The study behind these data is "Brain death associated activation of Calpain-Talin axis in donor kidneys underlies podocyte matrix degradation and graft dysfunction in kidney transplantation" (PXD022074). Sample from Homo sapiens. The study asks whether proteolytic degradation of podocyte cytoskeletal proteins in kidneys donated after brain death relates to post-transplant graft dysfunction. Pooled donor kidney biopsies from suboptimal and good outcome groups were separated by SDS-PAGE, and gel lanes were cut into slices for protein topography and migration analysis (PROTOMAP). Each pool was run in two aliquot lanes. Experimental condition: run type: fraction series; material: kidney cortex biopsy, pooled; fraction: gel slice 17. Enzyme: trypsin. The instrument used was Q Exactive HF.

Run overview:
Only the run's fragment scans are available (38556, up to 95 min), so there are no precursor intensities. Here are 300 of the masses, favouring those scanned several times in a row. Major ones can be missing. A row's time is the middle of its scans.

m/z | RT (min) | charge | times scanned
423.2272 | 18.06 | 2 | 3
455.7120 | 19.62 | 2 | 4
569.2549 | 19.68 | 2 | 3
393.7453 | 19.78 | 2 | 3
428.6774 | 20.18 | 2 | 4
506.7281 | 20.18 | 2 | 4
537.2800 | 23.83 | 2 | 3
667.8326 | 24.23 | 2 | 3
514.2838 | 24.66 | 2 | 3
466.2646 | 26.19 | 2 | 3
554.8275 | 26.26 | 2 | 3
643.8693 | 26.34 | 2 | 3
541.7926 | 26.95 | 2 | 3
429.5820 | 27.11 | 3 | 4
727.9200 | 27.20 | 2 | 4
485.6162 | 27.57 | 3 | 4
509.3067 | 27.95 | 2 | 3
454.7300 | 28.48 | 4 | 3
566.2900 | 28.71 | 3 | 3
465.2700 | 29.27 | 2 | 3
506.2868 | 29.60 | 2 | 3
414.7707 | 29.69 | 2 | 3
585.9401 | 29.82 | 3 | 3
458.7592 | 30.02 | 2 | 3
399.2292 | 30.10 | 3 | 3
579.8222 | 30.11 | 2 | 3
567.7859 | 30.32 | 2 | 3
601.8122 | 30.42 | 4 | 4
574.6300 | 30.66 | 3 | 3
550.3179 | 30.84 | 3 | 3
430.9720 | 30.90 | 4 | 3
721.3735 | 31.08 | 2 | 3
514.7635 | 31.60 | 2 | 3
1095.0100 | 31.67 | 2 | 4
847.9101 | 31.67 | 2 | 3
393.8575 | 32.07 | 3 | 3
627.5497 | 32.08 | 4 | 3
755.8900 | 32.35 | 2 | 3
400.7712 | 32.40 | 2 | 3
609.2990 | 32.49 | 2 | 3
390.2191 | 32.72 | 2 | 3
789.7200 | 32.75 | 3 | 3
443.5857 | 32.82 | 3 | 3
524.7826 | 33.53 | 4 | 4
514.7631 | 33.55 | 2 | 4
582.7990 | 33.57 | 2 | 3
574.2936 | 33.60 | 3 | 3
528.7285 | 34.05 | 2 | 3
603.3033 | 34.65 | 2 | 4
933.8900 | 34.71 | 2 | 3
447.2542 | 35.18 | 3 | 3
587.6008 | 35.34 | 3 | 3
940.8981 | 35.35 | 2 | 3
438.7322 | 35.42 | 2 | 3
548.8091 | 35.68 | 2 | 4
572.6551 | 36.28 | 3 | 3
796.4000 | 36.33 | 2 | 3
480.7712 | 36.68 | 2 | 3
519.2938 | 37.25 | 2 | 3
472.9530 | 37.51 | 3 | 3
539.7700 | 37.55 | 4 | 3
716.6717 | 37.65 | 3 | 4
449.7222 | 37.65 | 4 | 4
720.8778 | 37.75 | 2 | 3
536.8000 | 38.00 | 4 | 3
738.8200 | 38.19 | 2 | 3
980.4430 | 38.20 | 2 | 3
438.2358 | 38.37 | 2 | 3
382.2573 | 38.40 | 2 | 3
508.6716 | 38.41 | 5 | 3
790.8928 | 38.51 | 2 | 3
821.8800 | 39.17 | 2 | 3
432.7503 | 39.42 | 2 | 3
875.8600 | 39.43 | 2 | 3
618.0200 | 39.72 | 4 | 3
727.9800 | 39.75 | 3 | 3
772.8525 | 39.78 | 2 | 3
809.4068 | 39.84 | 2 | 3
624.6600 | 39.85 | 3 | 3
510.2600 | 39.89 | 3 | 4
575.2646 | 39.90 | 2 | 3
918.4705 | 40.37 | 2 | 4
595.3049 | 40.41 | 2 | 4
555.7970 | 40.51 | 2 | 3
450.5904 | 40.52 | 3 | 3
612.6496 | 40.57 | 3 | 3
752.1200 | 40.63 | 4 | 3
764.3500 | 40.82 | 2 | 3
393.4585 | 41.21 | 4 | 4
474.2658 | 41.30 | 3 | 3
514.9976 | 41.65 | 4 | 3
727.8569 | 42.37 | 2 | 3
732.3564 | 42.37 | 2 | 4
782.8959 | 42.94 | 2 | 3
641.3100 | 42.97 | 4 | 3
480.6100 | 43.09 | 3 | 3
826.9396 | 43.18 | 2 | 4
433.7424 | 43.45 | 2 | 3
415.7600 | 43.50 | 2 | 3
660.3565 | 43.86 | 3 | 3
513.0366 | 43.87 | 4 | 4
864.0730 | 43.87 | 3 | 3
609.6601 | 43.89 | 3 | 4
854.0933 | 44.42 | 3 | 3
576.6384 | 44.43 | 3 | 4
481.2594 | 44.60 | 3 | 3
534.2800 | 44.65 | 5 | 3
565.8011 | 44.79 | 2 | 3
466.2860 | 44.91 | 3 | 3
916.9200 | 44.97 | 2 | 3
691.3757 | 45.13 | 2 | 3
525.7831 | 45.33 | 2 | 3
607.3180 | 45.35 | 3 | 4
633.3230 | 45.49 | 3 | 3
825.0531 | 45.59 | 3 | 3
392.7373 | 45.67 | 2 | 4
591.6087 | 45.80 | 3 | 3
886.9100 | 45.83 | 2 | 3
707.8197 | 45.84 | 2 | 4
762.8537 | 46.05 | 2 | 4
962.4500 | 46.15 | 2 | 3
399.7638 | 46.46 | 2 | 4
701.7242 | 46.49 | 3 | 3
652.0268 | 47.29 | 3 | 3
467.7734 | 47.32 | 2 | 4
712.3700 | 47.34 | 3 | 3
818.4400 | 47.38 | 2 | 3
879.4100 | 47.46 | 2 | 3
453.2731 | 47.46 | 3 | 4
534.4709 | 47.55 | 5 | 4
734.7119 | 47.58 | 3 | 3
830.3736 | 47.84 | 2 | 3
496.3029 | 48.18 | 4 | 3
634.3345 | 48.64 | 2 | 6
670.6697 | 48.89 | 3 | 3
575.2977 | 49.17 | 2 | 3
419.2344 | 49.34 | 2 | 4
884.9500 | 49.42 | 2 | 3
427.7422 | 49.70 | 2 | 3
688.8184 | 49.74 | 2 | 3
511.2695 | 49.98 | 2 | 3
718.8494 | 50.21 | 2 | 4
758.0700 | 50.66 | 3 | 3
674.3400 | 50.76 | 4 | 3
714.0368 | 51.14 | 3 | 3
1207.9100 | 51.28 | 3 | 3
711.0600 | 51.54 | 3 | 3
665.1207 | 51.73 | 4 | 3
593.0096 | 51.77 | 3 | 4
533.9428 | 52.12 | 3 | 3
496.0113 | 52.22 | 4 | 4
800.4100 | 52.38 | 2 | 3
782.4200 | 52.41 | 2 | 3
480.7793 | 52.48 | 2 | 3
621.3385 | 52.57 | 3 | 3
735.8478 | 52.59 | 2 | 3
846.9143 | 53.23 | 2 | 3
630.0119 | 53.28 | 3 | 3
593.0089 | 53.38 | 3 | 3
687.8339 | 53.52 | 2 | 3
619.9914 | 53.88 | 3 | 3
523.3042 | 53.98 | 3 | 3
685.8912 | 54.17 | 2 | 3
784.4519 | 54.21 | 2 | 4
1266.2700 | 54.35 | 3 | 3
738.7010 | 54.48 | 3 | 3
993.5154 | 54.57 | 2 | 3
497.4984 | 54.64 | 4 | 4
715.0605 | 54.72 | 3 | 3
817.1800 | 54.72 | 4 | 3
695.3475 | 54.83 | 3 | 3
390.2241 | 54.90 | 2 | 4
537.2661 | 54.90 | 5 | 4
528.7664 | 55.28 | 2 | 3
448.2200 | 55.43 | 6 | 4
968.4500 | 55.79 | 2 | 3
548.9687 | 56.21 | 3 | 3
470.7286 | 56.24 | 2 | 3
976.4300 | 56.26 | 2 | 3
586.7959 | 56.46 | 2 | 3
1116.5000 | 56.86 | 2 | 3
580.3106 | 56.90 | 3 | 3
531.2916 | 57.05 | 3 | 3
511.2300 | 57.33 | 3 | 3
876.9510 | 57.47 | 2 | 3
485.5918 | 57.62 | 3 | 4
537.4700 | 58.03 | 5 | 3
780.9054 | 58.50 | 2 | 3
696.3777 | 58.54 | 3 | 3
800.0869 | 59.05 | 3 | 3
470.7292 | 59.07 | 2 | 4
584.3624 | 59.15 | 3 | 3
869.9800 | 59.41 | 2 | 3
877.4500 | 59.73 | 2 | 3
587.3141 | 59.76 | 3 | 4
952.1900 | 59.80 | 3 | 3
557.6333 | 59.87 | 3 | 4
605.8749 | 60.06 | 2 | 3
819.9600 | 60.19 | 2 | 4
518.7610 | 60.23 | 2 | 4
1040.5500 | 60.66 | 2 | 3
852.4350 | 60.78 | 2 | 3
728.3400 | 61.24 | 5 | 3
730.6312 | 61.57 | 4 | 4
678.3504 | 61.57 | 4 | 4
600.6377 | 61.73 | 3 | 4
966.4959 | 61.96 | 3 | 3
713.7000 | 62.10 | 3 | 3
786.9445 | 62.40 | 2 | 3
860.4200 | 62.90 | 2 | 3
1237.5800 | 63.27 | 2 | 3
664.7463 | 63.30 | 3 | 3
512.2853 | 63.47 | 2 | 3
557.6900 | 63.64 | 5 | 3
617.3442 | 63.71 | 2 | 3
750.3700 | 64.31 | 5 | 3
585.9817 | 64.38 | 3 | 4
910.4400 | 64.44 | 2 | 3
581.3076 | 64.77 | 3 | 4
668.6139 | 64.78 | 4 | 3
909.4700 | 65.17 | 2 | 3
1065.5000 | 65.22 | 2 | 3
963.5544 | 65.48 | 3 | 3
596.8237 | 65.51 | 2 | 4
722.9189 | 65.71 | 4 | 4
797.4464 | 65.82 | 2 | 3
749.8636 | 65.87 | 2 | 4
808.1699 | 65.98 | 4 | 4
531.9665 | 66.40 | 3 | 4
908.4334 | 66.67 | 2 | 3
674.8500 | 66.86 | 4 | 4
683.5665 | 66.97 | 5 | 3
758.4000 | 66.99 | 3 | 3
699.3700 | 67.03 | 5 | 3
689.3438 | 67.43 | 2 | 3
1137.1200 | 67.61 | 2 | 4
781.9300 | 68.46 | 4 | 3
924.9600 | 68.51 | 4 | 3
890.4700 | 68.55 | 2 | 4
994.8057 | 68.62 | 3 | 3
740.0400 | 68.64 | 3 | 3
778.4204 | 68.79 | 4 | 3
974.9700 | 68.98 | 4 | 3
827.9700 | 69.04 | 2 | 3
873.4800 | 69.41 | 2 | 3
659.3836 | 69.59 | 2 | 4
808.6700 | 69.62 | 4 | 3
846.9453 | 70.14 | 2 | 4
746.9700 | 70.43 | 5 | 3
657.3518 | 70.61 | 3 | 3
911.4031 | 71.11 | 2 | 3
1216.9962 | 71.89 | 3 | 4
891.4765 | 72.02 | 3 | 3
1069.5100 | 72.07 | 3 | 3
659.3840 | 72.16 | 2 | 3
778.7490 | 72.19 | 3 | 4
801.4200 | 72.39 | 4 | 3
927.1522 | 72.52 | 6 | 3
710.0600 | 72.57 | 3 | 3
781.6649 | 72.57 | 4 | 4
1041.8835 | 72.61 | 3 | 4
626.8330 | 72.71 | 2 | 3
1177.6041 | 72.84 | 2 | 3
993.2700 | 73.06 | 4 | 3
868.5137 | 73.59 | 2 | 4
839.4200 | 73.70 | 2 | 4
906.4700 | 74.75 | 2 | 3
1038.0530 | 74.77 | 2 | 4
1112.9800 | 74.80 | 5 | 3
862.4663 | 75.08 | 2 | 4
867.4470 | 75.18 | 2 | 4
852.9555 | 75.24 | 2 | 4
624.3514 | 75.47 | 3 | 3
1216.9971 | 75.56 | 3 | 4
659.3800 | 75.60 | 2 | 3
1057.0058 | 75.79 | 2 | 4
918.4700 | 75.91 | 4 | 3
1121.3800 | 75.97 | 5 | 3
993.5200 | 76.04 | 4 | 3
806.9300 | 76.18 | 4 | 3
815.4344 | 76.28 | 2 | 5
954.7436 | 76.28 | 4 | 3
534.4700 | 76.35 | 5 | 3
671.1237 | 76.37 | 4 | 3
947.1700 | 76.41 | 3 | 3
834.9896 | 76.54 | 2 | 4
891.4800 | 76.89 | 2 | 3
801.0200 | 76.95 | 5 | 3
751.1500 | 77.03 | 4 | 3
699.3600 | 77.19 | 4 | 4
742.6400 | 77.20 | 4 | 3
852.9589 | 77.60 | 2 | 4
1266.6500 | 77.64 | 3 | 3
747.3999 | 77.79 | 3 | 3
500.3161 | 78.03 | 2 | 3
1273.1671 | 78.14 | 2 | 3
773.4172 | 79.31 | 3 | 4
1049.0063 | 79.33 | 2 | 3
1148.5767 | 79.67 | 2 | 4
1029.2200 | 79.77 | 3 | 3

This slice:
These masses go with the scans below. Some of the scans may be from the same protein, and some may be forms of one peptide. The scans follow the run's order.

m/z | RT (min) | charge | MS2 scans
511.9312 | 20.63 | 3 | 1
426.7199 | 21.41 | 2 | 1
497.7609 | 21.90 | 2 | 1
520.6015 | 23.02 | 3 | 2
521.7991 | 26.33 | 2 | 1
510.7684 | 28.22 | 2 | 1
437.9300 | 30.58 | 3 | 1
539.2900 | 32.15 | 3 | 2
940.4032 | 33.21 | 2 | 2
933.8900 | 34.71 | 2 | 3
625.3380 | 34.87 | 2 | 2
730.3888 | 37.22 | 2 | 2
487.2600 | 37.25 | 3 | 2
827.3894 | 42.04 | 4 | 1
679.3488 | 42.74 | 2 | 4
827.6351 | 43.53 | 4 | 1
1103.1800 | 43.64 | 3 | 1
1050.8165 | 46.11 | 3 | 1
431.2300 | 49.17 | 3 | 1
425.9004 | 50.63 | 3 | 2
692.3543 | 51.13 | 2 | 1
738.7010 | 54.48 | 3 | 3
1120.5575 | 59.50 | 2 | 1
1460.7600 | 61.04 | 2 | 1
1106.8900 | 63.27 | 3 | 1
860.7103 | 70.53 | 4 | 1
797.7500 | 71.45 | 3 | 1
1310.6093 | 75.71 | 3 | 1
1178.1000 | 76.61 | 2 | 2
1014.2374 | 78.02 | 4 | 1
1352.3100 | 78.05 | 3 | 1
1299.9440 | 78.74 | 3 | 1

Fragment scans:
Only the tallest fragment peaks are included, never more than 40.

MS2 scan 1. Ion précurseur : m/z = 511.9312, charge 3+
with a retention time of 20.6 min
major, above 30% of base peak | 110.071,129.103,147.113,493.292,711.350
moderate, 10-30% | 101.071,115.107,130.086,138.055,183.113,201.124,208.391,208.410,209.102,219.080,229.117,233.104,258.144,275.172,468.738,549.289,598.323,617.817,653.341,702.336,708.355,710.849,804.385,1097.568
Peak labels:
* 147.113 = y1+ +K
* 275.172 = y2+ +Q
* 598.323 = y5+ +PPE
* 1097.568 = y9+
* 549.289 = y9++
* 617.817 = y10++ +H
* 653.341 = y11++ +A
* 710.849 = y12++ +D
* 229.117 = b2+ +ID
* 468.738 = b8++
* 129.103 = y1-H2O+
* 130.086 = y1-NH3+
* 258.144 = y2-NH3+
* 702.336 = y12-NH3++
* 201.124 = a2+
* 209.102 = int AH
* 101.071 = Q immonium
* 110.071 = H immonium
Best candidate: IDAHNTRQPPEQK (99%)
Source protein: Ketohexokinase (KHK, P50053)

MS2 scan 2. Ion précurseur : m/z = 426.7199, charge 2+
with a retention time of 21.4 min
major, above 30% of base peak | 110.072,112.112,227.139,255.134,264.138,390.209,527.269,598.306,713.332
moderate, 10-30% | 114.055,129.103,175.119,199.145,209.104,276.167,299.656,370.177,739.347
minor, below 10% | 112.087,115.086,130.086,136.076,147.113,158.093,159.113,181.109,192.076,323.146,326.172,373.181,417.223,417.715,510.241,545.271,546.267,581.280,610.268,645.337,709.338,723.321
Peak labels:
* 175.119 = y1+ +R
* 276.167 = y2+ +T
* 390.209 = y3+ +N
* 527.269 = y4+ +H
* 264.138 = y4++
* 598.306 = y5+ +A
* 299.656 = y5++
* 713.332 = y6+ +D
* 255.134 = b2+ +[Delta:H(2)C(2)]-ID
* 326.172 = b3+ +A
* 158.093 = y1-NH3+
* 373.181 = y3-NH3+
* 510.241 = y4-NH3+
* 581.280 = y5-NH3+
* 112.112 = a1+
* 227.139 = a2+
* 417.715 = prec-H2O++
* 181.109 = int AH-CO
* 209.104 = int AH
* 323.146 = int AHN
* 110.072 = H immonium
* 112.087 = R-NH3 immonium
Best candidate: [Delta:H(2)C(2)]-IDAHNTR (85%)
Source protein: Ketohexokinase (KHK, P50053)

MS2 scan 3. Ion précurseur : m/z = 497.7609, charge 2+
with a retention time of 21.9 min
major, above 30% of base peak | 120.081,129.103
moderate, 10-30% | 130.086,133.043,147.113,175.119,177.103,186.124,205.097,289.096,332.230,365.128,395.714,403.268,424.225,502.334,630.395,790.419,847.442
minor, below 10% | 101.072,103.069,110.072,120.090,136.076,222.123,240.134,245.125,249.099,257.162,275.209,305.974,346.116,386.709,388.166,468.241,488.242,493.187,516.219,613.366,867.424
Peak labels:
* 147.113 = y1+ +K
* 275.209 = y2+ +K
* 332.230 = y3+ +G
* 403.268 = y4+ +A
* 502.334 = y5+ +V
* 630.395 = y6+ +Q
* 790.419 = y7+ +C[Carbamidomethyl]
* 395.714 = y7++
* 847.442 = y8+ +G
* 424.225 = y8++
* 205.097 = b2+ +FG
* 365.128 = b3+ +C[Carbamidomethyl]
* 493.187 = b4+ +Q
* 129.103 = y1-H2O+
* 130.086 = y1-NH3+
* 613.366 = y6-NH3+
* 177.103 = a2+
* 186.124 = int GK
* 257.162 = int AGK
* 289.096 = int C[Carbamidomethyl]Q
* 346.116 = int GC[Carbamidomethyl]Q
* 388.166 = int C[Carbamidomethyl]QV
* 101.072 = Q immonium
* 120.081 = F immonium
* 133.043 = C(cam) immonium
Best candidate: FGC[Carbamidomethyl]QVAGKK (99%)
Source protein: Ketohexokinase (KHK, P50053)

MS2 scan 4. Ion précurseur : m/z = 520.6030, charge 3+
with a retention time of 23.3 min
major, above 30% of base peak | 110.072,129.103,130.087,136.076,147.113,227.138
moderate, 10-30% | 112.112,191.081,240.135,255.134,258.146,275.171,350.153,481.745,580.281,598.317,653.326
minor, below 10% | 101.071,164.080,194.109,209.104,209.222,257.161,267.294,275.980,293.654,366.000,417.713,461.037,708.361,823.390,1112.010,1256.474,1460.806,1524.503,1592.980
Peak labels:
* 147.113 = y1+ +K
* 275.171 = y2+ +Q
* 598.317 = y5+ +PPE
* 653.326 = y11++
* 255.134 = b2+ +[Delta:H(2)C(2)]-ID
* 417.713 = b7++
* 481.745 = b8++ +Q
* 129.103 = y1-H2O+
* 130.087 = y1-NH3+
* 257.161 = y2-H2O+
* 258.146 = y2-NH3+
* 708.361 = y6-H2O+
* 112.112 = a1+
* 227.138 = a2+
* 209.104 = int AH
* 101.071 = Q immonium
* 110.072 = H immonium
Best candidate: [Delta:H(2)C(2)]-IDAHNTRQPPEQK (40%)
Source protein: Ketohexokinase (KHK, P50053), if the peptide is right

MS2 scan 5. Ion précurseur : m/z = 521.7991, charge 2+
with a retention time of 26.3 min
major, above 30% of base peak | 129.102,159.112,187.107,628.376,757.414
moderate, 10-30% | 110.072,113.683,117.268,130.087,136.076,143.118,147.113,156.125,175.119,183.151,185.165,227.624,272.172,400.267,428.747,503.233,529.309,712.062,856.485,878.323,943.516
Peak labels:
* 175.119 = y1+ +R
* 272.172 = y2+ +P
* 400.267 = y3+ +K
* 529.309 = y4+ +E
* 628.376 = y5+ +V
* 757.414 = y6+ +E
* 856.485 = y7+ +V
* 428.747 = y7++
* 943.516 = y8+ +S
* 187.107 = b2+ +VS
* 159.112 = a2+
Best candidate: VSVEVEKPR (99%)
Source protein: Ketohexokinase (KHK, P50053)

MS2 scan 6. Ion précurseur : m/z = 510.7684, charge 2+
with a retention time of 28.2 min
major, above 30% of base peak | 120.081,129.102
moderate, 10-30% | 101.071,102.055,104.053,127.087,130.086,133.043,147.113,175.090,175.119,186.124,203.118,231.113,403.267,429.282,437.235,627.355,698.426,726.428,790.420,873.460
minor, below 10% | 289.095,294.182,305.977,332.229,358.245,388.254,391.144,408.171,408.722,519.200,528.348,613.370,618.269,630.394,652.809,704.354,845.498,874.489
Peak labels: no ion series assigned
Best candidate: no peptide assigned

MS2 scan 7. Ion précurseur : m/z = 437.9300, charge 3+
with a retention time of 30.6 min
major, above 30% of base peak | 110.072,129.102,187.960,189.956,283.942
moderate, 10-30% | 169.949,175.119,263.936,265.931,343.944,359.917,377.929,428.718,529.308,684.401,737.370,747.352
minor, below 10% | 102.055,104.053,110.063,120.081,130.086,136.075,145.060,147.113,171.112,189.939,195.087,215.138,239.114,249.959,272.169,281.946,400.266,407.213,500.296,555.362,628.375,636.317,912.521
Against scan 5, the neutral mass is about 269.18 Da heavier. Shared peaks include scan 5's y1+, y2+, y3+, y4+ and y5+.
Peak labels:
* 175.119 = y1+ +R
* 272.169 = y2+ +P
* 400.266 = y3+ +K
* 529.308 = y4+ +E
* 628.375 = y5+ +V
* 555.362 = b5+
* 684.401 = b6+ +E
* 912.521 = b8+ +VE
* 102.055 = E immonium
Best candidate: IRVSVEVEKPR (90%)
Source protein: Ketohexokinase (KHK, P50053)

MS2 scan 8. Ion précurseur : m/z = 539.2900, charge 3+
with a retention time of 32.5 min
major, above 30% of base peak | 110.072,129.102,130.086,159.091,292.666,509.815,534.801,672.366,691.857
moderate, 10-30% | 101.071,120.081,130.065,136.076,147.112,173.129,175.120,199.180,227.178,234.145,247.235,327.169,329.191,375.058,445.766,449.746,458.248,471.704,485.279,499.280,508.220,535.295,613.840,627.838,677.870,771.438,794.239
Peak labels:
* 147.112 = y1+ +K
* 234.145 = y2+ +S
* 292.666 = b5++
* 449.746 = b8++ +VSQ
* 499.280 = b9++ +V
* 534.801 = b10++ +A
* 627.838 = b11++ +W
* 129.102 = y1-H2O+
* 130.086 = y1-NH3+
* 101.071 = Q immonium
* 159.091 = W immonium
Best candidate: RRGVDVSQVAWQSK (90%)
Source protein: Ketohexokinase (KHK, P50053)

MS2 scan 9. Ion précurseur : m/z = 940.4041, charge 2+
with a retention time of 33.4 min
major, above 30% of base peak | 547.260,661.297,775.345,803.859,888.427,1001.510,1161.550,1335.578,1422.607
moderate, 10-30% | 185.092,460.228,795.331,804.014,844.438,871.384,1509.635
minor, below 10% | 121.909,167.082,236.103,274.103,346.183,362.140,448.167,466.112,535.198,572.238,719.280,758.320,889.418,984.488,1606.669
Peak labels:
* 346.183 = y3+ +GNR
* 460.228 = y4+ +N
* 547.260 = y5+ +S
* 661.297 = y6+ +N
* 775.345 = y7+ +N
* 888.427 = y8+ +I
* 1001.510 = y9+ +I
* 1161.550 = y10+ +C[Carbamidomethyl]
* 1335.578 = y11+ +C[Propionamide]
* 1422.607 = y12+ +S
* 1509.635 = y13+ +S
* 803.859 = y14++ +P
* 274.103 = b3+ +GDT
* 719.280 = b7+
* 758.320 = y7-NH3+
* 871.384 = y8-NH3+
* 984.488 = y9-NH3+
* 795.331 = y14-NH3++
* 167.082 = int PS-H2O
* 185.092 = int PS
* 448.167 = int C[Propionamide]C[Carbamidomethyl]I
* 535.198 = int SC[Propionamide]C[Carbamidomethyl]I
Best candidate: GDTPSSC[Propionamide]C[Carbamidomethyl]IINNSNGNR (90%)
Source protein: Ketohexokinase (KHK, P50053)

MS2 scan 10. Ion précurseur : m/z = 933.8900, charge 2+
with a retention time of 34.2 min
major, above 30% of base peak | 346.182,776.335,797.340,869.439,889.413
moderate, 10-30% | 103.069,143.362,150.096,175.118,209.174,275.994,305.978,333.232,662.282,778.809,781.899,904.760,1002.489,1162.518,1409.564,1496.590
Against scan 9, the neutral mass is about 13.03 Da lighter. The peaks in common include scan 9's y3+. Shifted by that mass, divided by the ion's charge: scan 9's y12+ to 1409.564, y14++ to 797.340.
Peak labels:
* 175.118 = y1+ +R
* 346.182 = y3+ +GN
* 662.282 = y6+ +NSN[Deamidated]
* 776.335 = y7+ +N
* 889.413 = y8+ +I
* 1002.489 = y9+ +I
* 1162.518 = y10+ +C[Carbamidomethyl]
* 1409.564 = y12+ +SC[Carbamidomethyl]
* 797.340 = y14++ +PS
Best candidate: GDTPSSC[Carbamidomethyl]C[Carbamidomethyl]IINNSN[Deamidated]GNR (95%)
Source protein: Ketohexokinase (KHK, P50053)

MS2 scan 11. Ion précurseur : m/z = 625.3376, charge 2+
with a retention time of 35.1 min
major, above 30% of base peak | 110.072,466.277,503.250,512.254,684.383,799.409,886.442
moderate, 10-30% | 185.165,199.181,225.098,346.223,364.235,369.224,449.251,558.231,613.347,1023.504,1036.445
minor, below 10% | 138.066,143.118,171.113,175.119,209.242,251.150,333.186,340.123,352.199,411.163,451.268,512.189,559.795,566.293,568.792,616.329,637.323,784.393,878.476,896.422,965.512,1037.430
Peak labels:
* 175.119 = y1+ +R
* 369.224 = y3+ +PP
* 466.277 = y4+ +P
* 613.347 = y5+ +F
* 684.383 = y6+ +A
* 799.409 = y7+ +D
* 886.442 = y8+ +S
* 1023.504 = y9+ +H
* 512.254 = y9++
* 568.792 = y10++ +L
* 364.235 = b3+ +LLH
* 451.268 = b4+ +S
* 566.293 = b5+ +D
* 784.393 = b7+ +AF
* 352.199 = y3-NH3+
* 449.251 = y4-NH3+
* 503.250 = y9-H2O++
* 559.795 = y10-H2O++
* 346.223 = b3-H2O+
* 199.181 = a2+
* 616.329 = prec-H2O++
* 225.098 = int HS
* 251.150 = int LH
* 340.123 = int HSD
* 411.163 = int HSDA
* 110.072 = H immonium
Best candidate: LLHSDAFPPPR (99%)
Source protein: Ketohexokinase (KHK, P50053)

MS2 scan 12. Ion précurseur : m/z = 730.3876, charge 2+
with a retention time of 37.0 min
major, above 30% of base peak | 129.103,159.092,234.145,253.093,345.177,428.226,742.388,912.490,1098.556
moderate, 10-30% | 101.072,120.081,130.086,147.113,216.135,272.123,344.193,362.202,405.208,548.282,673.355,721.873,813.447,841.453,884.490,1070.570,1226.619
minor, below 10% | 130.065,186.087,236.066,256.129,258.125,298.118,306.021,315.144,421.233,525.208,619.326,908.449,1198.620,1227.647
Against scan 8, this peptide measures about 156.09 Da lighter. Shared peaks include that scan's y1+ and y2+. Moved by the same mass, divided by the ion's charge: that scan's b9++ to 421.233 (b8++ here).
Peak labels:
* 147.113 = y1+ +K
* 234.145 = y2+ +S
* 362.202 = y3+ +Q
* 548.282 = y4+ +W
* 619.326 = y5+ +A
* 428.226 = b4+
* 742.388 = b7+ +VSQ
* 841.453 = b8+ +V
* 421.233 = b8++
* 912.490 = b9+ +A
* 1098.556 = b10+ +W
* 1226.619 = b11+ +Q
* 129.103 = y1-H2O+
* 130.086 = y1-NH3+
* 216.135 = y2-H2O+
* 344.193 = y3-H2O+
* 345.177 = y3-NH3+
* 884.490 = a9+
* 1070.570 = a10+
* 721.873 = prec-NH3++
* 258.125 = int AW
* 272.123 = int GVD
* 315.144 = int WQ
* 101.072 = Q immonium
* 159.092 = W immonium
Best candidate: RGVDVSQVAWQSK (99%)
Source protein: Ketohexokinase (KHK, P50053)

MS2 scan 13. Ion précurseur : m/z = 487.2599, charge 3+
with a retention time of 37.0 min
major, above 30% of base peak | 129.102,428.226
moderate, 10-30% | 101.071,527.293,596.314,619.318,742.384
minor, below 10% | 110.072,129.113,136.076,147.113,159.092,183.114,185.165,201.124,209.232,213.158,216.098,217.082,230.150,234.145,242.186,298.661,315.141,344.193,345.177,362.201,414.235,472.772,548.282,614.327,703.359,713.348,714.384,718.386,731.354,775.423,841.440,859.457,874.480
Same neutral mass as scan 12, at another charge and at about the same time. Shared peaks include that scan's b4+, b7+, b8+, y1+, y2+, y3+, y4+ and y5+.
Peak labels:
* 147.113 = y1+ +K
* 234.145 = y2+ +S
* 362.201 = y3+ +Q
* 548.282 = y4+ +W
* 619.318 = y5+ +A
* 718.386 = y6+ +V
* 428.226 = b4+
* 527.293 = b5+ +V
* 614.327 = b6+ +S
* 742.384 = b7+ +Q
* 841.440 = b8+ +V
* 129.102 = y1-H2O+
* 344.193 = y3-H2O+
* 345.177 = y3-NH3+
* 596.314 = b6-H2O+
* 298.661 = b6-H2O++
* 129.113 = a1+
* 714.384 = a7+
* 216.098 = int SQ
* 414.235 = int VSQV
* 101.071 = Q immonium
* 159.092 = W immonium
Best candidate: RGVDVSQVAWQSK (99%)
Source protein: Ketohexokinase (KHK, P50053)

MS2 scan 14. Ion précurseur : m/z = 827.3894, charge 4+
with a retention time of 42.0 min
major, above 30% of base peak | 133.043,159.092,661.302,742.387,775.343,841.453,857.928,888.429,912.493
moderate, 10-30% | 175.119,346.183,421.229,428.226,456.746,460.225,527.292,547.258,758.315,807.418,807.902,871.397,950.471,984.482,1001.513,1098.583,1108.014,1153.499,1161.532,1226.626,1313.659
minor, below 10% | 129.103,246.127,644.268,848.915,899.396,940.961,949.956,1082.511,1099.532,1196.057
Relative to scan 12, this peptide measures about 1846.77 Da heavier. The peaks in common include scan 12's b4+, b7+, b8+, b8++, b9+ and b11+.
Peak labels:
* 175.119 = y1+ +R
* 346.183 = y3+ +GN
* 460.225 = y4+ +N
* 547.258 = y5+ +S
* 661.302 = y6+ +N
* 775.343 = y7+ +N
* 888.429 = y8+ +I
* 1001.513 = y9+ +I
* 428.226 = b4+
* 527.292 = b5+ +V
* 742.387 = b7+ +SQ
* 841.453 = b8+ +V
* 421.229 = b8++
* 912.493 = b9+ +A
* 456.746 = b9++
* 1226.626 = b11+ +WQ
* 1313.659 = b12+ +S
* 857.928 = b16++
* 644.268 = y6-NH3+
* 758.315 = y7-NH3+
* 871.397 = y8-NH3+
* 984.482 = y9-NH3+
* 940.961 = b18-H2O++
* 133.043 = C(cam) immonium
* 159.092 = W immonium
Best candidate: RGVDVSQVAWQSKGDTPSSC[Carbamidomethyl]C[Carbamidomethyl]IINNSNGNR (99%)
Source protein: Ketohexokinase (KHK, P50053)

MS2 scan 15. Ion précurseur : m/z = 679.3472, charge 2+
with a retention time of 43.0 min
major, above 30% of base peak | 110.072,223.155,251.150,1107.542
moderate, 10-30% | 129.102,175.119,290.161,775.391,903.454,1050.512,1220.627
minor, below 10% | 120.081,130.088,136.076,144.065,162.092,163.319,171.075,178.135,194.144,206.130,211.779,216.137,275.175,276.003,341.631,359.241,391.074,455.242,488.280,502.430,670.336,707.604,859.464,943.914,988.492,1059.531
Peak labels:
* 175.119 = y1+ +R
* 359.241 = y3+ +AL
* 488.280 = y4+ +E
* 775.391 = y7+ +SAE
* 903.454 = y8+ +Q
* 1050.512 = y9+ +F
* 1107.542 = y10+ +G
* 1220.627 = y11+ +L
* 251.150 = b2+ +HL
* 455.242 = b4+ +GF
* 670.336 = b6+ +QS
* 290.161 = b3-H2O+
* 223.155 = a2+
* 110.072 = H immonium
* 120.081 = F immonium
Best candidate: HLGFQSAEEALR (99%)
Source protein: Ketohexokinase (KHK, P50053)

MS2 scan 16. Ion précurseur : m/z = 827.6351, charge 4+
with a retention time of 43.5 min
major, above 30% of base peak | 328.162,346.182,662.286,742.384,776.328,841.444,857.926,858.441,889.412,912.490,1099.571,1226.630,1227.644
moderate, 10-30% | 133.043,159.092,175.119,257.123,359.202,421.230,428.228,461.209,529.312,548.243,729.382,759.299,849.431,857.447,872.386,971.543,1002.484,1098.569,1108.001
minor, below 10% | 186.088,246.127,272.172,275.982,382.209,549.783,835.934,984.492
Relative to scan 14, this peptide measures about 0.98 Da heavier. Shared peaks include that scan's b4+, b7+, b8++, b9+, b11+, b16++, y1+ and y3+. Moved by the same mass: that scan's y4+ to 461.209, y5+ to 548.243, y6+ to 662.286, y7+ to 776.328, y8+ to 889.412.
Peak labels:
* 175.119 = y1+ +R
* 346.182 = y3+ +GN
* 461.209 = y4+ +N[Deamidated]
* 548.243 = y5+ +S
* 662.286 = y6+ +N
* 776.328 = y7+ +N
* 889.412 = y8+ +I
* 428.228 = b4+
* 742.384 = b7+ +VSQ
* 421.230 = b8++ +V
* 912.490 = b9+ +A
* 1098.569 = b10+ +W
* 549.783 = b10++
* 1226.630 = b11+ +Q
* 857.926 = b16++
* 759.299 = y7-NH3+
* 872.386 = y8-NH3+
* 984.492 = y9-H2O+
* 133.043 = C(cam) immonium
* 159.092 = W immonium
* 1227.644 = b11+ iso1
Best candidate: RGVDVSQVAWQSKGDTPSSC[Carbamidomethyl]C[Carbamidomethyl]IINNSN[Deamidated]GNR (98%)
Source protein: Ketohexokinase (KHK, P50053)

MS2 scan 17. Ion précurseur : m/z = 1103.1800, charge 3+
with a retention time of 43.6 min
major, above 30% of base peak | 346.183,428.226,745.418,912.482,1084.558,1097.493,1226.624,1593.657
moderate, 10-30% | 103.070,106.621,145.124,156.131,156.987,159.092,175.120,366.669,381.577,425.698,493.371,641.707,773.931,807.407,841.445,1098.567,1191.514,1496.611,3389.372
The same neutral mass as scan 16, at another charge and at about the same time. Recurring here: that scan's b4+, b9+, b10+, b11+, y1+ and y3+.
Peak labels:
* 175.120 = y1+ +R
* 346.183 = y3+ +GN
* 1496.611 = y13+
* 1593.657 = y14+ +P
* 428.226 = b4+
* 841.445 = b8+
* 912.482 = b9+ +A
* 1098.567 = b10+ +W
* 1226.624 = b11+ +Q
* 807.407 = b15++
* 1097.493 = prec-NH3+++
* 159.092 = W immonium
Best candidate: RGVDVSQVAWQSKGDTPSSC[Carbamidomethyl]C[Carbamidomethyl]IINNSN[Deamidated]GNR (85%)
Source protein: Ketohexokinase (KHK, P50053)

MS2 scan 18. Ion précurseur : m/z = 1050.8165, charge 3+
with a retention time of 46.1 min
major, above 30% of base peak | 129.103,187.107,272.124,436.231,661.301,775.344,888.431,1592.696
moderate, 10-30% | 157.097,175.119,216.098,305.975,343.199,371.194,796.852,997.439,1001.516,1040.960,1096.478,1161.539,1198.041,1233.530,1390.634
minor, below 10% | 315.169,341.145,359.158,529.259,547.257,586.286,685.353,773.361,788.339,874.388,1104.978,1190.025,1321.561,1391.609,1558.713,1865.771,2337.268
Compared with scan 14, this peptide measures about 156.10 Da lighter. Shared peaks include scan 14's y1+, y5+, y6+, y7+, y8+ and y9+. Moved by the same mass: scan 14's b4+ to 272.124 (b3+ here), b5+ to 371.194 (b4+ here), b7+ to 586.286 (b6+ here), b8+ to 685.353 (b7+ here).
Peak labels:
* 175.119 = y1+ +R
* 547.257 = y5+
* 661.301 = y6+ +N
* 775.344 = y7+ +N
* 888.431 = y8+ +I
* 1001.516 = y9+ +I
* 1161.539 = y10+ +C[Carbamidomethyl]
* 1321.561 = y11+ +C[Carbamidomethyl]
* 1592.696 = y14+ +PSS
* 796.852 = y14++
* 1865.771 = y17+ +GDT
* 997.439 = y18++ +K
* 1040.960 = y19++ +S
* 1104.978 = y20++ +Q
* 1198.041 = y21++ +W
* 1233.530 = y22++ +A
* 1390.634 = y25++ +SQV
* 157.097 = b2+ +GV
* 272.124 = b3+ +D
* 371.194 = b4+ +V
* 586.286 = b6+ +SQ
* 685.353 = b7+ +V
* 788.339 = y14-NH3++
* 1096.478 = y20-NH3++
* 129.103 = a2+
* 343.199 = a4+
* 187.107 = int VS
* 216.098 = int SQ
* 315.169 = int VSQ
Best candidate: GVDVSQVAWQSKGDTPSSC[Carbamidomethyl]C[Carbamidomethyl]IINNSNGNR (99%)
Source protein: Ketohexokinase (KHK, P50053)

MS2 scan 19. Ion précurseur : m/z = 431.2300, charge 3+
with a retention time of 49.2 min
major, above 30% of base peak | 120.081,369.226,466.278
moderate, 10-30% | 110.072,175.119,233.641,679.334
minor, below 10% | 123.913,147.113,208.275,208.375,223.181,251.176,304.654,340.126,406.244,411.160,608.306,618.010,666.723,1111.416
Against scan 11, the neutral mass is about 42.01 Da heavier. Shared peaks include scan 11's y1+, y3+ and y4+. Shifted by that mass: scan 11's b3+ to 406.244, b5+ to 608.306.
Peak labels:
* 175.119 = y1+ +R
* 369.226 = y3+ +PP
* 466.278 = y4+ +P
* 233.641 = y4++
* 406.244 = b3+ +[Acetyl]-LLH
* 608.306 = b5+ +SD
* 304.654 = b5++
* 679.334 = b6+ +A
* 251.176 = b2-H2O+
* 340.126 = int HSD
* 411.160 = int HSDA
* 110.072 = H immonium
* 120.081 = F immonium
Best candidate: [Acetyl]-LLHSDAFPPPR (85%)
Source protein: Ketohexokinase (KHK, P50053)

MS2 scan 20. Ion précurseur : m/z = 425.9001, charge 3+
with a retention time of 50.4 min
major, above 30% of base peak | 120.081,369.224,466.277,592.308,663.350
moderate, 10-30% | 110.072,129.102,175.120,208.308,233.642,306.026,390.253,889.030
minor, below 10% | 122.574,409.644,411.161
Against scan 11, the neutral mass is about 26.02 Da heavier. Recurring here: that scan's y1+, y3+ and y4+. Moved by the same mass: that scan's b3+ to 390.253, b5+ to 592.308.
Peak labels:
* 175.120 = y1+ +R
* 369.224 = y3+ +PP
* 466.277 = y4+ +P
* 233.642 = y4++
* 390.253 = b3+ +[Delta:H(2)C(2)]-LLH
* 592.308 = b5+ +SD
* 663.350 = b6+ +A
* 411.161 = int HSDA
* 110.072 = H immonium
* 120.081 = F immonium
Best candidate: [Delta:H(2)C(2)]-LLHSDAFPPPR (85%)
Source protein: Ketohexokinase (KHK, P50053)

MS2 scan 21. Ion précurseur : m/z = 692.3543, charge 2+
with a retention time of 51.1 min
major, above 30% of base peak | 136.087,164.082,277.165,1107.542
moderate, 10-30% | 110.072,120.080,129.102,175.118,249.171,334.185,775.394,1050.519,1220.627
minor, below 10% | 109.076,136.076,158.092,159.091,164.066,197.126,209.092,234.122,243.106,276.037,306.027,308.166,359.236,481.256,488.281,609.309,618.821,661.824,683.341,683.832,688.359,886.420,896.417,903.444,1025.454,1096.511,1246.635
Relative to scan 15, this peptide measures about 26.01 Da heavier. Recurring here: that scan's y1+, y3+, y4+, y7+, y8+, y9+, y10+ and y11+. Shifted by that mass: that scan's b2+ to 277.165, b4+ to 481.256.
Peak labels:
* 175.118 = y1+ +R
* 359.236 = y3+ +AL
* 488.281 = y4+ +E
* 688.359 = y6+ +AE
* 775.394 = y7+ +S
* 903.444 = y8+ +Q
* 1050.519 = y9+ +F
* 1107.542 = y10+ +G
* 1220.627 = y11+ +L
* 164.082 = b1+ +[Delta:H(2)C(2)]-H
* 277.165 = b2+ +L
* 334.185 = b3+ +G
* 481.256 = b4+ +F
* 609.309 = b5+ +Q
* 896.417 = b8+ +SAE
* 1025.454 = b9+ +E
* 1096.511 = b10+ +A
* 158.092 = y1-NH3+
* 886.420 = y8-NH3+
* 136.087 = a1+
* 249.171 = a2+
* 683.341 = prec-H2O++
* 683.832 = prec-NH3++
* 110.072 = H immonium
* 120.080 = F immonium
Best candidate: [Delta:H(2)C(2)]-HLGFQSAEEALR (85%)
Source protein: Ketohexokinase (KHK, P50053)

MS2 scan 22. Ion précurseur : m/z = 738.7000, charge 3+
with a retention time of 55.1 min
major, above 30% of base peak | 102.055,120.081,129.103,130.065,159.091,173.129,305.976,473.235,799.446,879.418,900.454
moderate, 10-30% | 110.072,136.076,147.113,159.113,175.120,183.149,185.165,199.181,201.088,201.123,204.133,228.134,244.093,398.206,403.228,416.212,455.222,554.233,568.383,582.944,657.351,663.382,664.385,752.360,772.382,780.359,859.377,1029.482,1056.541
Peak labels:
* 147.113 = y1+ +K
* 204.133 = y2+ +G
* 416.212 = y4+ +PD
* 473.235 = y5+ +G
* 657.351 = y7+ +AL
* 772.382 = y8+ +D
* 1029.482 = y11+ +EGA
* 568.383 = b6+
* 799.446 = b8+ +C[Carbamidomethyl]A
* 129.103 = y1-H2O+
* 398.206 = y4-H2O+
* 455.222 = y5-H2O+
* 228.134 = int GAV
* 244.093 = int GAD
* 102.055 = E immonium
* 159.091 = W immonium
Best candidate: KGAVLVC[Carbamidomethyl]AWAEEGADALGPDGK (90%)
Source protein: Ketohexokinase (KHK, P50053)

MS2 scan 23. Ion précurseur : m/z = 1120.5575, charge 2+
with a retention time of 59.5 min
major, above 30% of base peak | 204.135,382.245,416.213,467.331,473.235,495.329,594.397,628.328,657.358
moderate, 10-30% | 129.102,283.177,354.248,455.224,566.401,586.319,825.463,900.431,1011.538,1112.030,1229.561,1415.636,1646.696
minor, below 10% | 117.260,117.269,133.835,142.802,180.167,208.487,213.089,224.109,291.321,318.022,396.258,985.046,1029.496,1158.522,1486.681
Against scan 22, the neutral mass is about 26.02 Da heavier. The peaks in common include scan 22's y2+, y4+, y5+, y7+ and y11+. Moved by the same mass: that scan's b6+ to 594.397, b8+ to 825.463.
Peak labels:
* 204.135 = y2+ +GK
* 416.213 = y4+ +PD
* 473.235 = y5+ +G
* 586.319 = y6+ +L
* 657.358 = y7+ +A
* 900.431 = y10+ +GAD
* 1029.496 = y11+ +E
* 1158.522 = y12+ +E
* 1229.561 = y13+ +A
* 1415.636 = y14+ +W
* 1486.681 = y15+ +A
* 1646.696 = y16+ +C[Carbamidomethyl]
* 283.177 = b3+ +[Delta:H(2)C(2)]-KGA
* 382.245 = b4+ +V
* 495.329 = b5+ +L
* 594.397 = b6+ +V
* 825.463 = b8+ +C[Carbamidomethyl]A
* 1011.538 = b9+ +W
* 129.102 = y1-H2O+
* 455.224 = y5-H2O+
* 354.248 = a4+
* 467.331 = a5+
* 566.401 = a6+
* 1112.030 = prec-NH3++
Best candidate: [Delta:H(2)C(2)]-KGAVLVC[Carbamidomethyl]AWAEEGADALGPDGK (85%)
Source protein: Ketohexokinase (KHK, P50053)

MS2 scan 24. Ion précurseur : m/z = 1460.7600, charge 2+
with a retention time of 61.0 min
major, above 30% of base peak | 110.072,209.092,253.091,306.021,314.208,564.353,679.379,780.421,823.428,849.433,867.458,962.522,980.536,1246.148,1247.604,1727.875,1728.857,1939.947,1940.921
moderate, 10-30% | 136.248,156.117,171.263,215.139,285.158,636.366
Peak labels:
* 636.366 = y5+
* 1727.875 = y15+
* 1939.947 = y17+ +PD
* 215.139 = b2+ +TI
* 314.208 = b3+ +V
* 564.353 = b5+ +LH
* 679.379 = b6+ +D
* 780.421 = b7+ +T
* 867.458 = b8+ +S
* 980.536 = b9+ +L
* 849.433 = b8-H2O+
* 962.522 = b9-H2O+
* 253.091 = int HD
* 110.072 = H immonium
Best candidate: TIVLHDTSLPDVSATDFEKVDLTQFK picked at isotope +1 (90%)
Source protein: Ketohexokinase (KHK, P50053)

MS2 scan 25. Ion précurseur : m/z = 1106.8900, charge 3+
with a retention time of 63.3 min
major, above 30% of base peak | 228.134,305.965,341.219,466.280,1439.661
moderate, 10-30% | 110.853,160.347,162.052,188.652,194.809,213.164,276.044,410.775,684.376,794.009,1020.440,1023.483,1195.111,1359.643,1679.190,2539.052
Peak labels:
* 466.280 = y4+
* 684.376 = y6+ +AF
* 1023.483 = y9+ +HSD
* 1195.111 = y23++
* 228.134 = b3+ +GAV
* 341.219 = b4+ +L
Best candidate: GAVLVC[Carbamidomethyl]AWAEEGADALGPDGKLLHSDAFPPPR picked at isotope +2 (60%)
Source protein: Ketohexokinase (KHK, P50053), if the peptide is right

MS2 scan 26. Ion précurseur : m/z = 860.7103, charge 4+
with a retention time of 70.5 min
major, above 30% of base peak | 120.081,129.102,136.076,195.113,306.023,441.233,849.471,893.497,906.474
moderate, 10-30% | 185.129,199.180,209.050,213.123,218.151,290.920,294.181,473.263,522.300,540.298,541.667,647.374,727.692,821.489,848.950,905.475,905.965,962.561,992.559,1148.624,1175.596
Peak labels:
* 218.151 = y2+ +AK
* 647.374 = y6+
* 893.497 = y8+ +FV
* 992.559 = y9+ +V
* 213.123 = b2+ +[Delta:H(2)C(2)]-VS
* 441.233 = b4+ +VE
* 540.298 = b5+ +V
* 848.950 = b14++
* 905.475 = b15++ +L
* 129.102 = y1-H2O+
* 195.113 = b2-H2O+
* 294.181 = b3-H2O+
* 522.300 = b5-H2O+
* 185.129 = a2+
* 120.081 = F immonium
* 136.076 = Y immonium
Best candidate: [Delta:H(2)C(2)]-VSVEVEKPREELFQLFGYGDVVFVSKDVAK (40%)
Source protein: Ketohexokinase (KHK, P50053), if the peptide is right

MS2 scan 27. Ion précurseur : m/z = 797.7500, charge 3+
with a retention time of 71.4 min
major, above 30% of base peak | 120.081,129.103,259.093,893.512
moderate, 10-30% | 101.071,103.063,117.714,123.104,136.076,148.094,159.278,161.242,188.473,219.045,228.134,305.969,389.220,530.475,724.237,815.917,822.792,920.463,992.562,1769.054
Peak labels:
* 893.512 = y8+
* 992.562 = y9+ +V
* 815.917 = y15++
* 259.093 = b2+ +EE
* 129.103 = y1-H2O+
* 389.220 = int LFQ
* 101.071 = Q immonium
* 120.081 = F immonium
* 136.076 = Y immonium
Best candidate: EELFQLFGYGDVVFVSKDVAK picked at isotope +1 (60%)
Source protein: Ketohexokinase (KHK, P50053), if the peptide is right

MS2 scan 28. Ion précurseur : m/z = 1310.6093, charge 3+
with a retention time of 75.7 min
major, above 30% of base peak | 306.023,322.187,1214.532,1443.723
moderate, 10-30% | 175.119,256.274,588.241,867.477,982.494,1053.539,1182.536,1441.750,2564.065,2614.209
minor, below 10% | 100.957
Peak labels:
* 175.119 = y1+ +R
* 322.187 = y2+ +F
* 867.477 = y7+
* 982.494 = y8+ +D
* 1053.539 = y9+ +A
* 1443.723 = y13+
* 1214.532 = y22++
* 588.241 = b7+
Best candidate: GGNASNSC[Carbamidomethyl]TVLSLLGAPC[Carbamidomethyl]AFM[Oxidation]GSM[Oxidation]APGHVADFLVADFR (60%)
Source protein: Ketohexokinase (KHK, P50053), if the peptide is right

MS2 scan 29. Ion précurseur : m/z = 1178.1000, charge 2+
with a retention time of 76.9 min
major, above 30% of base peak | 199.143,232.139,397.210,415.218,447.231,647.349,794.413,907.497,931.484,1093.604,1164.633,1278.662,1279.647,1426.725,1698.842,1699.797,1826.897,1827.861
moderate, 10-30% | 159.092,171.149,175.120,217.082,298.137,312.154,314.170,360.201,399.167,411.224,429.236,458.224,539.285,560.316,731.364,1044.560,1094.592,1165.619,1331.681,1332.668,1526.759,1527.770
Peak labels:
* 175.120 = y1+ +R
* 232.139 = y2+ +G
* 360.201 = y3+ +Q
* 447.231 = y4+ +S
* 560.316 = y5+ +L
* 647.349 = y6+ +S
* 794.413 = y7+ +F
* 907.497 = y8+ +I
* 1093.604 = y10+ +SV
* 1164.633 = y11+ +A
* 1279.647 = y12+ +N[Deamidated]
* 1426.725 = y13+ +F
* 1527.770 = y14+ +T
* 1699.797 = y16+ +GD
* 1827.861 = y18+ +GA
* 199.143 = b2+ +VV
* 314.170 = b3+ +D
* 415.218 = b4+ +T
* 397.210 = b4-H2O+
* 171.149 = a2+
* 217.082 = int DT
* 429.236 = int VDTL
Best candidate: VVDTLGAGDTFN[Deamidated]ASVIFSLSQGR (90%); else VVDTLGAGDTFNASVIFSLSQGR picked at isotope +1 (5%)
Either deamidation, or the instrument picked a heavier isotope.
Source protein: Ketohexokinase (KHK, P50053)

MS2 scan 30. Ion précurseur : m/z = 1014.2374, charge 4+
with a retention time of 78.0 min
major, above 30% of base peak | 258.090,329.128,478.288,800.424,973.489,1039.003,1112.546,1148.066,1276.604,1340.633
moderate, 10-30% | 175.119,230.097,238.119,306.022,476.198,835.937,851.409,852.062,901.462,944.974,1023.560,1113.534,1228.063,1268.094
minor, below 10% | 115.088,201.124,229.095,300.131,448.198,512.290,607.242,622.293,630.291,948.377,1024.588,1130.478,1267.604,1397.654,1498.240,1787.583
Peak labels:
* 175.119 = y1+ +R
* 478.288 = y3+ +FR
* 1023.560 = y8+
* 512.290 = y8++
* 800.424 = y14++
* 835.937 = y15++ +A
* 901.462 = y16++ +M
* 944.974 = y17++ +S
* 973.489 = y18++ +G
* 1039.003 = y19++ +M
* 1112.546 = y20++ +F
* 1148.066 = y21++ +A
* 1228.063 = y22++ +C[Carbamidomethyl]
* 1276.604 = y23++ +P
* 851.409 = y23+++
* 1340.633 = y25++ +GA
* 229.095 = b3+ +GGN
* 300.131 = b4+ +A
* 948.377 = b10+
* 1267.604 = y23-H2O++
* 1268.094 = y23-NH3++
* 1130.478 = b12-H2O+
* 201.124 = int TV
* 230.097 = int PC[Carbamidomethyl]-CO
* 258.090 = int PC[Carbamidomethyl]
* 329.128 = int APC[Carbamidomethyl]
* 476.198 = int PC[Carbamidomethyl]AF
Best candidate: GGNASNSC[Carbamidomethyl]TVLSLLGAPC[Carbamidomethyl]AFMGSMAPGHVADFLVADFRR (90%)
Source protein: Ketohexokinase (KHK, P50053)

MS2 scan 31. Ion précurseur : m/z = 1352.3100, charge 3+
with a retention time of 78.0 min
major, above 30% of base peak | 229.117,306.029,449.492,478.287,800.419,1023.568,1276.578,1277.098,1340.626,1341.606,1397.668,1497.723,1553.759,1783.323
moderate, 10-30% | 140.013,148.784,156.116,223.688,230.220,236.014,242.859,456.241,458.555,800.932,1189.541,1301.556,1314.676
Peak labels:
* 478.287 = y3+ +FRR
* 1023.568 = y8+
* 800.419 = y14++
* 1340.626 = y25++
* 1553.759 = y29++
Best candidate: GGNASNSC[Carbamidomethyl]TVLSLLGAPC[Carbamidomethyl]AFMGSMAPGHVADFLVADFRR picked at isotope +1 (30%); else GGN[Deamidated]ASNSC[Carbamidomethyl]TVLSLLGAPC[Carbamidomethyl]AFMGSMAPGHVADFLVADFRR (15%); else GGNASN[Deamidated]SC[Carbamidomethyl]TVLSLLGAPC[Carbamidomethyl]AFMGSMAPGHVADFLVADFRR (10%)
Either deamidation, or the instrument picked a heavier isotope.
Source protein: Ketohexokinase (KHK, P50053), if the peptide is right

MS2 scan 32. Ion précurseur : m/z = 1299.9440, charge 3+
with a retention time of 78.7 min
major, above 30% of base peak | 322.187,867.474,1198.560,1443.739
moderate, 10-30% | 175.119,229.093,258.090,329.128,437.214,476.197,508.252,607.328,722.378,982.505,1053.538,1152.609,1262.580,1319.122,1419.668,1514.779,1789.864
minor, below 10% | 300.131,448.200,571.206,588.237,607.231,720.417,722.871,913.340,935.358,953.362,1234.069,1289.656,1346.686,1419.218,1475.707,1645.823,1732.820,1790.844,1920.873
Against scan 30, the neutral mass is about 156.11 Da lighter. Recurring here: that scan's b3+, b4+ and y1+. Shifted by that mass, divided by the ion's charge: scan 30's y14++ to 722.378 (y13++ here), y23++ to 1198.560 (y22++ here), y25++ to 1262.580 (y24++ here).
Peak labels:
* 175.119 = y1+ +R
* 322.187 = y2+ +F
* 437.214 = y3+ +D
* 508.252 = y4+ +A
* 607.328 = y5+ +V
* 720.417 = y6+ +L
* 867.474 = y7+ +F
* 982.505 = y8+ +D
* 1053.538 = y9+ +A
* 1152.609 = y10+ +V
* 1289.656 = y11+ +H
* 1346.686 = y12+ +G
* 1443.739 = y13+ +P
* 722.378 = y13++
* 1514.779 = y14+ +A
* 1645.823 = y15+ +M
* 1789.864 = y17+ +GS
* 1198.560 = y22++
* 1234.069 = y23++ +A
* 1262.580 = y24++ +G
* 1319.122 = y25++ +L
* 1475.707 = y28++ +LSL
* 229.093 = b3+ +GGN
* 300.131 = b4+ +A
* 588.237 = b7+ +SNS
* 1790.844 = y34-H2O++
* 571.206 = b7-NH3+
* 258.090 = int PC[Carbamidomethyl]
* 329.128 = int APC[Carbamidomethyl]
* 476.197 = int PC[Carbamidomethyl]AF
Best candidate: GGNASNSC[Carbamidomethyl]TVLSLLGAPC[Carbamidomethyl]AFMGSMAPGHVADFLVADFR (99%)
Source protein: Ketohexokinase (KHK, P50053)

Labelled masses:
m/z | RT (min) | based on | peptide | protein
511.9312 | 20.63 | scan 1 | IDAHNTRQPPEQK | KHK
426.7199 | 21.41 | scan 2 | [Delta:H(2)C(2)]-IDAHNTR | KHK
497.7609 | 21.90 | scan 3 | FGC[Carbamidomethyl]QVAGKK | KHK
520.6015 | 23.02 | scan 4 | [Delta:H(2)C(2)]-IDAHNTRQPPEQK (only a guess) | KHK, if the peptide is right
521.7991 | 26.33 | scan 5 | VSVEVEKPR | KHK
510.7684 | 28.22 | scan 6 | unlabelled | -
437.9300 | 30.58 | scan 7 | IRVSVEVEKPR | KHK
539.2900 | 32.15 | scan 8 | RRGVDVSQVAWQSK | KHK
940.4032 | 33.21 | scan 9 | GDTPSSC[Propionamide]C[Carbamidomethyl]IINNSNGNR | KHK
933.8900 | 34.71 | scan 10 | GDTPSSC[Carbamidomethyl]C[Carbamidomethyl]IINNSN[Deamidated]GNR | KHK
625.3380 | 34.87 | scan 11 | LLHSDAFPPPR | KHK
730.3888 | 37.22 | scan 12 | RGVDVSQVAWQSK | KHK
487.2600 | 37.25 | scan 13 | RGVDVSQVAWQSK | KHK
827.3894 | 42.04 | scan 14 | RGVDVSQVAWQSKGDTPSSC[Carbamidomethyl]C[Carbamidomethyl]IINNSNGNR | KHK
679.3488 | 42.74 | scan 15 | HLGFQSAEEALR | KHK
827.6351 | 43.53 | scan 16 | RGVDVSQVAWQSKGDTPSSC[Carbamidomethyl]C[Carbamidomethyl]IINNSN[Deamidated]GNR | KHK
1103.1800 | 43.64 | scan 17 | RGVDVSQVAWQSKGDTPSSC[Carbamidomethyl]C[Carbamidomethyl]IINNSN[Deamidated]GNR | KHK
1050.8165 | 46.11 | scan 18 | GVDVSQVAWQSKGDTPSSC[Carbamidomethyl]C[Carbamidomethyl]IINNSNGNR | KHK
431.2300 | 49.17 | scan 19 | [Acetyl]-LLHSDAFPPPR | KHK
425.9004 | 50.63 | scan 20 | [Delta:H(2)C(2)]-LLHSDAFPPPR | KHK
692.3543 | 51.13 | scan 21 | [Delta:H(2)C(2)]-HLGFQSAEEALR | KHK
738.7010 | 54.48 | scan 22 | KGAVLVC[Carbamidomethyl]AWAEEGADALGPDGK | KHK
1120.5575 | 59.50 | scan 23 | [Delta:H(2)C(2)]-KGAVLVC[Carbamidomethyl]AWAEEGADALGPDGK | KHK
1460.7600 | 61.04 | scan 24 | TIVLHDTSLPDVSATDFEKVDLTQFK picked at isotope +1 | KHK
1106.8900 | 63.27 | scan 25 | GAVLVC[Carbamidomethyl]AWAEEGADALGPDGKLLHSDAFPPPR picked at isotope +2 (uncertain) | KHK, if the peptide is right
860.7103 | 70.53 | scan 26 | [Delta:H(2)C(2)]-VSVEVEKPREELFQLFGYGDVVFVSKDVAK (only a guess) | KHK, if the peptide is right
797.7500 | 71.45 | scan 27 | EELFQLFGYGDVVFVSKDVAK picked at isotope +1 (uncertain) | KHK, if the peptide is right
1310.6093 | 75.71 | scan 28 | GGNASNSC[Carbamidomethyl]TVLSLLGAPC[Carbamidomethyl]AFM[Oxidation]GSM[Oxidation]APGHVADFLVADFR (uncertain) | KHK, if the peptide is right
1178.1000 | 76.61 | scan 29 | VVDTLGAGDTFN[Deamidated]ASVIFSLSQGR | KHK
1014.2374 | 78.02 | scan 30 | GGNASNSC[Carbamidomethyl]TVLSLLGAPC[Carbamidomethyl]AFMGSMAPGHVADFLVADFRR | KHK
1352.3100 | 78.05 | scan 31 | GGNASNSC[Carbamidomethyl]TVLSLLGAPC[Carbamidomethyl]AFMGSMAPGHVADFLVADFRR picked at isotope +1 (only a guess) | KHK, if the peptide is right
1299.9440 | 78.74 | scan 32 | GGNASNSC[Carbamidomethyl]TVLSLLGAPC[Carbamidomethyl]AFMGSMAPGHVADFLVADFR | KHK

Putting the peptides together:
- Scans 1, 2, 3, 5, 7, 8, 9, 10, 11, 12, 13, 14, 15, 16, 17, 18, 19, 20, 21, 22, 23, 24, 29, 30 and 32: 17 peptides of Ketohexokinase (KHK, P50053). These scans cover residues 40-134, 153-176, 198-209, 217-272 and 280-288 of its 298 residues. Scans 4, 25, 26, 27, 28 and 31 may belong here too.